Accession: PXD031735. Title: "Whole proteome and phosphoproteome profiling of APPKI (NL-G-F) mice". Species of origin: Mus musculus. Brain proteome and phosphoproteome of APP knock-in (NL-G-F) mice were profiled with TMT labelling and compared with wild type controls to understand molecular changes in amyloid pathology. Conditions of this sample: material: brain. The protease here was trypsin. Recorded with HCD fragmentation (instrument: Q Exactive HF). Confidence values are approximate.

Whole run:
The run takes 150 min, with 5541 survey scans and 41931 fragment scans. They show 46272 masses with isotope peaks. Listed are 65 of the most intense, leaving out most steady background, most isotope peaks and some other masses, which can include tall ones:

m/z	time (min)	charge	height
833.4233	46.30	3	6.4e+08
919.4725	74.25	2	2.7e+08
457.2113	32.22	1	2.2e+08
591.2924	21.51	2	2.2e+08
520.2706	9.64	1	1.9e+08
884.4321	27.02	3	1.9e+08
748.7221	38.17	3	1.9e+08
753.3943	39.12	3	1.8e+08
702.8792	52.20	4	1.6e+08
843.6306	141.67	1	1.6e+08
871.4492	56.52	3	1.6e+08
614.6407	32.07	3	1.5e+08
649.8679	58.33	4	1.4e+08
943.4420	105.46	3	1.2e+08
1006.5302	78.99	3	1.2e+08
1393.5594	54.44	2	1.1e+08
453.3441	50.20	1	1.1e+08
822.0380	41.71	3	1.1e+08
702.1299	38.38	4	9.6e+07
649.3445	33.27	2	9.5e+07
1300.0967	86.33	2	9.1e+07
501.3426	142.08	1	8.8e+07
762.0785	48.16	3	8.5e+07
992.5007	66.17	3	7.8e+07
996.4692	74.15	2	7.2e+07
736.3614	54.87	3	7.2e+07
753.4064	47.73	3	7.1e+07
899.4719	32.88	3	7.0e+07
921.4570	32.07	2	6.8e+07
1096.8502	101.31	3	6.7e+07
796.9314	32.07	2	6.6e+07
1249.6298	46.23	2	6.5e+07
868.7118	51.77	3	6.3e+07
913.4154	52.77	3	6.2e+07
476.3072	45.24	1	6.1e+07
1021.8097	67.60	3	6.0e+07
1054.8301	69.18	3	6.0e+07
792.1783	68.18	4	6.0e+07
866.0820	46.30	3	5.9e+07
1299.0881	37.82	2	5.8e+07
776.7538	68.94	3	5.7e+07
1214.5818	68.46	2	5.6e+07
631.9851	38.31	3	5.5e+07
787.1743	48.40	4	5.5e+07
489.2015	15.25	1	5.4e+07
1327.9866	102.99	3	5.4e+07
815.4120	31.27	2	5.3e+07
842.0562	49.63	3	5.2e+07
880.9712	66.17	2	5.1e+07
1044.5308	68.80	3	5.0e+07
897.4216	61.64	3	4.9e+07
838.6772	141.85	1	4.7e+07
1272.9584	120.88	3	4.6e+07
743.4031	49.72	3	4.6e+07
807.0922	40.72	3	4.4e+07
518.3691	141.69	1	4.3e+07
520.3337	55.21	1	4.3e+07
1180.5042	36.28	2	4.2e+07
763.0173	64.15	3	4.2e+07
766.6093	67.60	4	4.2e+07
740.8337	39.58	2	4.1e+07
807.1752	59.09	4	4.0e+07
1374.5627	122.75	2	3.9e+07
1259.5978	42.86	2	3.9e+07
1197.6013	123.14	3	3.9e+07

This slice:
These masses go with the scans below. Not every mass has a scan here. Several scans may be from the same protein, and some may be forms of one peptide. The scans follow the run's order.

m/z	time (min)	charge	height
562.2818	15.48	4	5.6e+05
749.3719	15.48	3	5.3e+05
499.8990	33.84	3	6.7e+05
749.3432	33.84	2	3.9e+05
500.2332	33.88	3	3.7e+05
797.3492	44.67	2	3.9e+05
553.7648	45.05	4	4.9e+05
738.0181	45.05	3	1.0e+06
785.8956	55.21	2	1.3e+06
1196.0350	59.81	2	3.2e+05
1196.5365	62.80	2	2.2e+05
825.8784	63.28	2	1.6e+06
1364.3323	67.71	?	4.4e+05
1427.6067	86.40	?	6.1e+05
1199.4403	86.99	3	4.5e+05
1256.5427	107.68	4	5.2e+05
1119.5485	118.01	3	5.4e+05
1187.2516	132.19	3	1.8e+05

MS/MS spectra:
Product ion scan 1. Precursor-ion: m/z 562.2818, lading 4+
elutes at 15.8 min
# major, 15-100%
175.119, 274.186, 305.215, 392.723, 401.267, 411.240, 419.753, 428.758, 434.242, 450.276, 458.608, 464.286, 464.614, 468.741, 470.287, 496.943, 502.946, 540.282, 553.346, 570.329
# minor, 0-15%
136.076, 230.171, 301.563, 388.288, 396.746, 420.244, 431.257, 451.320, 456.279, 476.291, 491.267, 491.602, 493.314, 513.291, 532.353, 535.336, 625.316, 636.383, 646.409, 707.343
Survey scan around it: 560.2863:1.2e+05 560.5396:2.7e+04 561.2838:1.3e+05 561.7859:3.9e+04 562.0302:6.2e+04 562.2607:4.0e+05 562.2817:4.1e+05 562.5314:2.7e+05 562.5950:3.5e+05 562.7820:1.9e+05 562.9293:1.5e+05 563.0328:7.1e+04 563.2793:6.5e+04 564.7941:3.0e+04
Top candidate: (+304.21)-ARHDT(+79.97)PDTS(+79.97)PPRK(+304.21) 0.80 / (+304.21)-ARHDT(+79.97)PDT(+79.97)SPPRK(+304.21) 0.15
The peaks do not settle the modification site.
From: BUD13 homolog (Bud13, Q8R149)
Fragment ions (first sequence):
m/z 451.32: y1
m/z 401.27: y4++
m/z 532.35: b2
m/z 392.72: b4++
m/z 434.24: b5-H3PO4++
m/z 540.28: b7-H3PO4++
m/z 305.22: intact tag

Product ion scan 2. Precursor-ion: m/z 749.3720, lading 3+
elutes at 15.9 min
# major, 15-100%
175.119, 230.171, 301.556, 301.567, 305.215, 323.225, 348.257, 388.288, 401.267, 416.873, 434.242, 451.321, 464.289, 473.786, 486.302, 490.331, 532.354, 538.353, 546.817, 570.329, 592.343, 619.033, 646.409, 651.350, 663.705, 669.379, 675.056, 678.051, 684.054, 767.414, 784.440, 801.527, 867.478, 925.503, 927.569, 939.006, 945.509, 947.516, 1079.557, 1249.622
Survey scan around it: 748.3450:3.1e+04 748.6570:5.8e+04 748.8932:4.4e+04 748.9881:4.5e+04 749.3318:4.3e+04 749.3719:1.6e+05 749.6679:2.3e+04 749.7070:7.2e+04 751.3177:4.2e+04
Top candidate: (+304.21)-ARHDT(+79.97)PDTS(+79.97)PPRK(+304.21) 0.90 / (+304.21)-ARHDT(+79.97)PDT(+79.97)SPPRK(+304.21) 0.10
The peaks do not settle the modification site.
From: BUD13 homolog (Bud13, Q8R149)
Fragment ions (first sequence):
m/z 451.32: y1
m/z 801.53: y4
m/z 401.27: y4++
m/z 532.35: b2
m/z 784.44: b4
m/z 486.30: y6-H3PO4++
m/z 592.34: y8-H3PO4++
m/z 767.41: b4-NH3
m/z 867.48: b5-H3PO4
m/z 434.24: b5-H3PO4++
m/z 1079.56: b7-H3PO4
m/z 348.26: a1
m/z 305.22: intact tag

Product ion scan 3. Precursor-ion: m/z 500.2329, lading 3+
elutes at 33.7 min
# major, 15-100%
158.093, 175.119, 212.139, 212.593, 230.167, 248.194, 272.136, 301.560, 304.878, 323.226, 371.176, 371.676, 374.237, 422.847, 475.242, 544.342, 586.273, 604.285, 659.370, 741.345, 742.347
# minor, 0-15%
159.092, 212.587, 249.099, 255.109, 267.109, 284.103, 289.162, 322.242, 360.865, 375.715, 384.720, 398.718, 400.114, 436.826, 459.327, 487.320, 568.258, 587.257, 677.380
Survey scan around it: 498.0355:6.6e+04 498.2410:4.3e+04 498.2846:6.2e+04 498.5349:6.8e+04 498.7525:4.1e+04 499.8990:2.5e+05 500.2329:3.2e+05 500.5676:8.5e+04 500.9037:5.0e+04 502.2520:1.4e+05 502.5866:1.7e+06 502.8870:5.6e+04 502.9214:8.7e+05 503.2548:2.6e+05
Top candidate: (+304.21)-S(+79.97)LGDHEWNR selected as M+1 0.99
From: Liprin-alpha-2 (Ppfia2, Q8BSS9)
Fragment ions:
m/z 175.12: y1
m/z 289.16: y2
m/z 475.24: y3
m/z 604.29: y4
m/z 741.35: y5
m/z 371.18: y5++
m/z 158.09: y1-NH3
m/z 272.14: y2-NH3
m/z 586.27: y4-H2O
m/z 587.26: y4-NH3
m/z 487.32: b2-H3PO4
m/z 544.34: b3-H3PO4
m/z 659.37: b4-H3PO4
m/z 398.72: b5-H3PO4++
m/z 249.10: internal HE-H2O
m/z 267.11: internal HE
m/z 159.09: Imm-W
m/z 371.68: y5++ M+1
m/z 742.35: y5 M+1

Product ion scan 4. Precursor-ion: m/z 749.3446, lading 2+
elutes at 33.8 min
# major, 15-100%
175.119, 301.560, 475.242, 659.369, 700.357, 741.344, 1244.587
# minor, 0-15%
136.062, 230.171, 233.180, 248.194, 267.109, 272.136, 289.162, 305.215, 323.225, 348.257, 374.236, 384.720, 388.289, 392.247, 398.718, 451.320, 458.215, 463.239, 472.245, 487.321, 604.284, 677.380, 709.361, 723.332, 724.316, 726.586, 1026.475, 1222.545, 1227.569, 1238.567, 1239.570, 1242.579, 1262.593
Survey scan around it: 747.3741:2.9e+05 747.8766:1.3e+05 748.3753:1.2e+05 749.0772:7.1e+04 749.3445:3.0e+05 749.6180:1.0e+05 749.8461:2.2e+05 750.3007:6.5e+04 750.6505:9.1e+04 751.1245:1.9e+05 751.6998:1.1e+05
Top candidate: (+304.21)-S(+79.97)LGDHEWNR 0.99
From: Liprin-alpha-2 (Ppfia2, Q8BSS9)
Fragment ions:
m/z 175.12: y1
m/z 289.16: y2
m/z 475.24: y3
m/z 604.28: y4
m/z 741.34: y5
m/z 1026.48: y8
m/z 272.14: y2-NH3
m/z 458.22: y3-NH3
m/z 723.33: y5-H2O
m/z 724.32: y5-NH3
m/z 487.32: b2-H3PO4
m/z 659.37: b4-H3PO4
m/z 398.72: b5-H3PO4++
m/z 463.24: b6-H3PO4++
m/z 700.36: parent-H3PO4++
m/z 267.11: internal HE
m/z 305.22: intact tag

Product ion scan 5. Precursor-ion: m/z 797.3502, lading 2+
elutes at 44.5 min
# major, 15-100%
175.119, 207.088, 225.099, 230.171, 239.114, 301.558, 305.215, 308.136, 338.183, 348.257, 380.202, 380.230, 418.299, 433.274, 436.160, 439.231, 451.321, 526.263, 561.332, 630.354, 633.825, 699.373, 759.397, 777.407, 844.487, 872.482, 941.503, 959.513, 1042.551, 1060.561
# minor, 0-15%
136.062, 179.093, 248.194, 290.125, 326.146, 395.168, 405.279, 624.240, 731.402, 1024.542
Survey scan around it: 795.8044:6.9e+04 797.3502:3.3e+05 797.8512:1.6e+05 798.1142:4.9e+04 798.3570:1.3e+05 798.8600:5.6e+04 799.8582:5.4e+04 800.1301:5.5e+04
Top candidate: (+304.21)-QQS(+79.97)EISTHS(+79.97)I 0.99
From: Ras GTPase-activating protein 3 (Rasa3, Q60790)
Fragment ions:
m/z 436.16: y3
m/z 624.24: y5
m/z 433.27: b1
m/z 561.33: b2
m/z 338.18: y3-H3PO4
m/z 439.23: y4-H3PO4
m/z 526.26: y5-H3PO4
m/z 630.35: b3-H3PO4
m/z 759.40: b4-H3PO4
m/z 872.48: b5-H3PO4
m/z 959.51: b6-H3PO4
m/z 1060.56: b7-H3PO4
m/z 405.28: a1
m/z 239.11: internal TH
m/z 308.14: internal STH-H2O
m/z 326.15: internal STH
m/z 305.22: intact tag

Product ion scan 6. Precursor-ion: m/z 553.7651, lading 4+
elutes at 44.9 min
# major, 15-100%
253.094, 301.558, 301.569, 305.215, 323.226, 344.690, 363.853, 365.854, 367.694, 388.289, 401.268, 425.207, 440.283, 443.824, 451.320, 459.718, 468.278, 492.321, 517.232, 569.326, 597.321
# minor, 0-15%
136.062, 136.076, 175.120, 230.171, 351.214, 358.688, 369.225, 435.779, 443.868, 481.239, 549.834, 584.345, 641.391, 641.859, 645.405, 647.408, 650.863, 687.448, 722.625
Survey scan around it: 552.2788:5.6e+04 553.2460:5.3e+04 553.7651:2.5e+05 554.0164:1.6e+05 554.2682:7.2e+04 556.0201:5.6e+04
Top candidate: (+304.21)-YEHDS(+79.97)DLS(+79.97)PPRK(+304.21) 0.99
From: BUD13 homolog (Bud13, Q8R149)
Fragment ions:
m/z 451.32: y1
m/z 401.27: y4++
m/z 468.28: b1
m/z 597.32: b2
m/z 367.69: b3++
m/z 425.21: b4++
m/z 687.45: y3-NH3
m/z 435.78: y5-H3PO4++
m/z 492.32: y6-H3PO4++
m/z 549.83: y7-H3PO4++
m/z 358.69: b3-H2O++
m/z 459.72: b5-H3PO4++
m/z 517.23: b6-H3PO4++
m/z 440.28: a1
m/z 569.33: a2
m/z 253.09: internal HD
m/z 351.21: internal PPR
m/z 136.08: Imm-Y
m/z 305.22: intact tag

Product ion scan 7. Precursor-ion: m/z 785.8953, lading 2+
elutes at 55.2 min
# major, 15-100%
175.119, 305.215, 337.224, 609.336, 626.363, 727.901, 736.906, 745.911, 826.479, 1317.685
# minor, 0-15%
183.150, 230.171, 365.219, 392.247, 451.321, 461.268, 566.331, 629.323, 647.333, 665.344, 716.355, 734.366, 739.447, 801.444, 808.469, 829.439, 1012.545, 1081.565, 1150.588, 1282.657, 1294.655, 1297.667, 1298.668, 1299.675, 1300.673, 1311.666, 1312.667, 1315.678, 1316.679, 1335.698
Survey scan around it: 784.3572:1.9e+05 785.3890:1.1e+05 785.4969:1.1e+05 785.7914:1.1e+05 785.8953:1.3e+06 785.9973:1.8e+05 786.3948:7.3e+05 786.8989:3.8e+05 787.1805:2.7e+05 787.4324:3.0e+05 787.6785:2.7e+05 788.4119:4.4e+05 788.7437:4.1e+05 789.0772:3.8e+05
Top candidate: (+304.21)-SS(+79.97)ADSLPGPISR 0.95
From: Nuclear receptor coactivator 5 (Ncoa5, Q91W39)
Fragment ions:
m/z 175.12: y1
m/z 626.36: y6
m/z 739.45: y7
m/z 826.48: y8
m/z 1012.55: y10
m/z 392.25: b1
m/z 609.34: y6-NH3
m/z 808.47: y8-H2O
m/z 1081.57: y11-H3PO4
m/z 461.27: b2-H3PO4
m/z 647.33: b4-H3PO4
m/z 734.37: b5-H3PO4
m/z 736.91: parent-H3PO4++
m/z 365.22: internal LPGP
m/z 305.22: intact tag

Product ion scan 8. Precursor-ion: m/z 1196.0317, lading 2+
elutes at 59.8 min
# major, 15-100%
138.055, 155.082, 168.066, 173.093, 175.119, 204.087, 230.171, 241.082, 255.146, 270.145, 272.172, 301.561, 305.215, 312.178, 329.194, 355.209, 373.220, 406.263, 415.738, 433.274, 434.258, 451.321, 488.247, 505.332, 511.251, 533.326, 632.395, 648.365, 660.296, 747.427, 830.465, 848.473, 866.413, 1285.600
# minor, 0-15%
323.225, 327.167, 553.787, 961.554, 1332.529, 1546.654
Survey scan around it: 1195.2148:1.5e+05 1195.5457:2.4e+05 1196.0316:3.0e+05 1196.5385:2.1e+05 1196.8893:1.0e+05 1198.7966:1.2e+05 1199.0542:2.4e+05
Top candidate: (+304.21)-EVVDTLS(+79.97)NGSETDGDDTPR 0.50 / (+304.21)-EVVDTLSNGS(+79.97)ETDGDDTPR 0.30 / (+304.21)-EVVDTLSNGSET(+79.97)DGDDTPR 0.20
The peaks do not settle the modification site.
From: Trafficking protein particle complex subunit 12 (Trappc12, Q8K2L8)
Fragment ions (first sequence):
m/z 175.12: y1
m/z 272.17: y2
m/z 373.22: y3
m/z 488.25: y4
m/z 660.30: y6
m/z 434.26: b1
m/z 533.33: b2
m/z 632.40: b3
m/z 747.43: b4
m/z 848.47: b5
m/z 961.55: b6
m/z 255.15: y2-NH3
m/z 355.21: y3-H2O
m/z 1332.53: y13-H3PO4
m/z 1546.65: y15-H3PO4
m/z 830.47: b5-H2O
m/z 406.26: a1
m/z 505.33: a2
m/z 305.22: intact tag

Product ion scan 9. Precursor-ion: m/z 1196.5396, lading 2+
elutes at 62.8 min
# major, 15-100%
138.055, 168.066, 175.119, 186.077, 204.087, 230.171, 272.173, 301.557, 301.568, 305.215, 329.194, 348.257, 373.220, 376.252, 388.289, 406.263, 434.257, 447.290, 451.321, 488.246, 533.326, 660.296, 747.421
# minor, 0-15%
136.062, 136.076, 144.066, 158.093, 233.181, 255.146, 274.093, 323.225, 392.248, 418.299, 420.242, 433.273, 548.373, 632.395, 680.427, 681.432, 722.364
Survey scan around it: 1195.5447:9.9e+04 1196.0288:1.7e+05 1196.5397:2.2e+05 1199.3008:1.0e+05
Top candidate: (+304.21)-EVVDT(+79.97)LSNGSETDGDDTPR selected as M+1 0.65 / (+304.21)-EVVDTLS(+79.97)NGSETDGDDTPR selected as M+1 0.15 / (+304.21)-EVVDTLSNGS(+79.97)ETDGDDTPR selected as M+1 0.05
The peaks do not settle the modification site.
From: Trafficking protein particle complex subunit 12 (Trappc12, Q8K2L8)
Fragment ions (first sequence):
m/z 175.12: y1
m/z 272.17: y2
m/z 373.22: y3
m/z 488.25: y4
m/z 660.30: y6
m/z 434.26: b1
m/z 533.33: b2
m/z 632.40: b3
m/z 747.42: b4
m/z 158.09: y1-NH3
m/z 255.15: y2-NH3
m/z 406.26: a1
m/z 305.22: intact tag

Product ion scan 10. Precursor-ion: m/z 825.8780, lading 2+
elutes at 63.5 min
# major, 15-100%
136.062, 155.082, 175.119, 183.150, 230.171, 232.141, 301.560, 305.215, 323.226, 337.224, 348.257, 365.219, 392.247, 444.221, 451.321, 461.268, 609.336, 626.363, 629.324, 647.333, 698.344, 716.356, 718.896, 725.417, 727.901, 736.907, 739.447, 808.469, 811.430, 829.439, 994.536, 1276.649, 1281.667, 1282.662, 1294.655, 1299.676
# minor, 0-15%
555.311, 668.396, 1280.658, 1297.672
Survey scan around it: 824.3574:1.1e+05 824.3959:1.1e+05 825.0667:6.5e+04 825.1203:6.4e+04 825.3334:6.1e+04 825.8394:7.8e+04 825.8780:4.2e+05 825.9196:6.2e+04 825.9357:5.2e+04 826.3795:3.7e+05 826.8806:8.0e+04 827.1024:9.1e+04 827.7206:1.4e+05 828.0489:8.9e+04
Relative to scan 7, this peptide measures about 79.97 Da heavier. Shared peaks include that scan's b1, y1, y6 and y7.
Top candidate: (+304.21)-SS(+79.97)ADS(+79.97)LPGPISR 0.95
From: Nuclear receptor coactivator 5 (Ncoa5, Q91W39)
Fragment ions:
m/z 175.12: y1
m/z 626.36: y6
m/z 739.45: y7
m/z 392.25: b1
m/z 609.34: y6-NH3
m/z 808.47: y8-H3PO4
m/z 994.54: y10-H3PO4
m/z 461.27: b2-H3PO4
m/z 647.33: b4-H3PO4
m/z 365.22: internal LPGP
m/z 305.22: intact tag

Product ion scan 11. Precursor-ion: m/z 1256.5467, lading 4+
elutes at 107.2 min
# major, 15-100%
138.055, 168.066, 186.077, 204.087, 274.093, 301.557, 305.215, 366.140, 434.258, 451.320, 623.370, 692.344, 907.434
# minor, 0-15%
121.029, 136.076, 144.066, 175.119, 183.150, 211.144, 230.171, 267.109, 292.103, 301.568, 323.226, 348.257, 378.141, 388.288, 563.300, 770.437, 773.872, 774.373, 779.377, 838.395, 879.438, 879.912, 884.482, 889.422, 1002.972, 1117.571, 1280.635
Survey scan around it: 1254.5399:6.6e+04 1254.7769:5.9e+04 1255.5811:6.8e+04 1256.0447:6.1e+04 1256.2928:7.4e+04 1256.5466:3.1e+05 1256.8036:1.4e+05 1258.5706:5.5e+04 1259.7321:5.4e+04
Top candidate: (+304.21)-EEESQPLYHEETIDLGGDEFAS(+79.97)EENEPTSEGS(+79.97)HNFGDK(+304.21) selected as M+2 0.15 / (+304.21)-EEESQPLYHEETIDLGGDEFAS(+79.97)EENEPTS(+79.97)EGSHNFGDK(+304.21) selected as M+2 0.15 / (+304.21)-EEESQPLYHEETIDLGGDEFASEENEPTS(+79.97)EGS(+79.97)HNFGDK(+304.21) selected as M+2 0.15 / (+304.21)-EEESQPLYHEETIDLGGDEFASEENEPT(+79.97)SEGS(+79.97)HNFGDK(+304.21) selected as M+2 0.10 / something else 0.45
The peaks do not settle the modification site.
From: Trafficking protein particle complex subunit 12 (Trappc12, Q8K2L8), if the peptide is right
Fragment ions (first sequence):
m/z 451.32: y1
m/z 623.37: y3
m/z 770.44: y4
m/z 884.48: y5
m/z 434.26: b1
m/z 563.30: b2
m/z 692.34: b3
m/z 779.38: b4
m/z 907.43: b5
m/z 1117.57: b7
m/z 1280.64: b8
m/z 773.87: b10++
m/z 838.40: b11++
m/z 1002.97: b14++
m/z 889.42: b5-H2O
m/z 879.91: b12-H2O++
m/z 879.44: a5
m/z 183.15: internal PL-CO
m/z 211.14: internal PL
m/z 267.11: internal HE
m/z 136.08: Imm-Y
m/z 305.22: intact tag
m/z 774.37: b10++ M+1

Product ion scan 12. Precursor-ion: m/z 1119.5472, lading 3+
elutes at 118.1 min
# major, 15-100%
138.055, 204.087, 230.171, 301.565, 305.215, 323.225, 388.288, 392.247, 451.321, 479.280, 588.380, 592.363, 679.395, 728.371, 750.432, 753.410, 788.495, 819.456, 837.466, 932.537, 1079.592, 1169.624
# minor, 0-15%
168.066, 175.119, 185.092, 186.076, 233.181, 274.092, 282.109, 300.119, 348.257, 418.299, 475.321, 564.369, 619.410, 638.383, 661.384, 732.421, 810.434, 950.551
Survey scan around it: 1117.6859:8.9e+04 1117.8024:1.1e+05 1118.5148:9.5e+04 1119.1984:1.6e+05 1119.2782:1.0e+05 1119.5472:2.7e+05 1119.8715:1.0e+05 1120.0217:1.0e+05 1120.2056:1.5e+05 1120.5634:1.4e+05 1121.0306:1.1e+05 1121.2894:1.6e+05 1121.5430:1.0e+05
Top candidate: (+304.21)-SSLSASLEPDS(+79.97)LGLGSANSS(+79.97)QDSLHK(+304.21) selected as M+1 0.20 / (+304.21)-SSLSASLEPDS(+79.97)LGLGSANS(+79.97)SQDSLHK(+304.21) selected as M+1 0.15 / (+304.21)-SSLSASLEPDS(+79.97)LGLGS(+79.97)ANSSQDSLHK(+304.21) selected as M+1 0.15 / (+304.21)-SSLSASLEPDSLGLGS(+79.97)ANSS(+79.97)QDSLHK(+304.21) selected as M+1 0.15 / something else 0.35
The peaks do not settle the modification site.
From: Liprin-alpha-2 (Ppfia2, Q8BSS9), if the peptide is right
Fragment ions (first sequence):
m/z 451.32: y1
m/z 588.38: y2
m/z 788.50: y4
m/z 392.25: b1
m/z 479.28: b2
m/z 592.36: b3
m/z 679.40: b4
m/z 750.43: b5
m/z 837.47: b6
m/z 950.55: b7
m/z 1079.59: b8
m/z 661.38: b4-H2O
m/z 732.42: b5-H2O
m/z 819.46: b6-H2O
m/z 932.54: b7-H2O
m/z 564.37: a3
m/z 305.22: intact tag

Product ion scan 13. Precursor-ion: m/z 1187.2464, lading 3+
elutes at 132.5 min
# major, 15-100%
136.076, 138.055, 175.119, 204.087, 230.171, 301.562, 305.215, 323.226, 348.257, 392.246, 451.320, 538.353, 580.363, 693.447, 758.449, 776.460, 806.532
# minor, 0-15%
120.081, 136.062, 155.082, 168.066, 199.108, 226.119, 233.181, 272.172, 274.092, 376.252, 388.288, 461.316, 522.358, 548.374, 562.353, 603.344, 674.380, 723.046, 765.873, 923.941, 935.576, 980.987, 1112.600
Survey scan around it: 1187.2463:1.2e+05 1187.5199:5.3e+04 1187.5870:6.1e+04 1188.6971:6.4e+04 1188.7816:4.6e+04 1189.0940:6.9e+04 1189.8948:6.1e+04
Top candidate: (+304.21)-RLS(+79.97)N(+0.98)GSIDSTDDT(+79.97)SQIVELQELLEK(+304.21) 0.80 / something else 0.20
From: Liprin-alpha-2 (Ppfia2, Q8BSS9), if the peptide is right
Fragment ions:
m/z 451.32: y1
m/z 580.36: y2
m/z 693.45: y3
m/z 806.53: y4
m/z 935.58: y5
m/z 461.32: b1
m/z 562.35: y2-H2O
m/z 758.45: b4-H3PO4
m/z 305.22: intact tag

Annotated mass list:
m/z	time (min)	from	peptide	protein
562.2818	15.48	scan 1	(+304.21)-ARHDT(+79.97)PDTS(+79.97)PPRK(+304.21) (site uncertain)	Bud13
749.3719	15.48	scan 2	(+304.21)-ARHDT(+79.97)PDTS(+79.97)PPRK(+304.21) (site uncertain)	Bud13
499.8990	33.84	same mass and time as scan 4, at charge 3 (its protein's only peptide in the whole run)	(+304.21)-S(+79.97)LGDHEWNR	Ppfia2 (rests on one peptide)
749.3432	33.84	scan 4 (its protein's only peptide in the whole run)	(+304.21)-S(+79.97)LGDHEWNR	Ppfia2 (rests on one peptide)
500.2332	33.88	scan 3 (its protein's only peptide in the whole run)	(+304.21)-S(+79.97)LGDHEWNR selected as M+1	Ppfia2 (rests on one peptide)
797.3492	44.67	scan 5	(+304.21)-QQS(+79.97)EISTHS(+79.97)I	Rasa3
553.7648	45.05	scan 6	(+304.21)-YEHDS(+79.97)DLS(+79.97)PPRK(+304.21)	Bud13
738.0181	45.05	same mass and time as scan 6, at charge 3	(+304.21)-YEHDS(+79.97)DLS(+79.97)PPRK(+304.21)	Bud13
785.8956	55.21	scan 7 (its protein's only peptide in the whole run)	(+304.21)-SS(+79.97)ADSLPGPISR	Ncoa5 (rests on one peptide)
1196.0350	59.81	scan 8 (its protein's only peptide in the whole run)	(+304.21)-EVVDTLS(+79.97)NGSETDGDDTPR (site uncertain)	Trappc12 (rests on one peptide)
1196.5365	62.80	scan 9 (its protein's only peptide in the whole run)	(+304.21)-EVVDT(+79.97)LSNGSETDGDDTPR selected as M+1 (site uncertain)	Trappc12 (rests on one peptide)
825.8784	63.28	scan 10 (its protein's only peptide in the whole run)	(+304.21)-SS(+79.97)ADS(+79.97)LPGPISR	Ncoa5 (rests on one peptide)
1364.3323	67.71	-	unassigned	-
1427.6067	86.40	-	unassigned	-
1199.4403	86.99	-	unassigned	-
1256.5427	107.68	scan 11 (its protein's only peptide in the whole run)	(+304.21)-EEESQPLYHEETIDLGGDEFAS(+79.97)EENEPTSEGS(+79.97)HNFGDK(+304.21) selected as M+2 (only a guess)	Trappc12, if the peptide is right (rests on one peptide)
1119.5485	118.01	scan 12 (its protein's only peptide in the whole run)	(+304.21)-SSLSASLEPDS(+79.97)LGLGSANSS(+79.97)QDSLHK(+304.21) selected as M+1 (only a guess)	Ppfia2, if the peptide is right (rests on one peptide)
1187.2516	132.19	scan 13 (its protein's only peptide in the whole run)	(+304.21)-RLS(+79.97)N(+0.98)GSIDSTDDT(+79.97)SQIVELQELLEK(+304.21) (uncertain)	Ppfia2, if the peptide is right (rests on one peptide)

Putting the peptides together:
- Scans 1, 2 and 6: 2 peptides of BUD13 homolog (Bud13, Q8R149). These scans cover residues 153-165 and 337-348 of its 637 residues.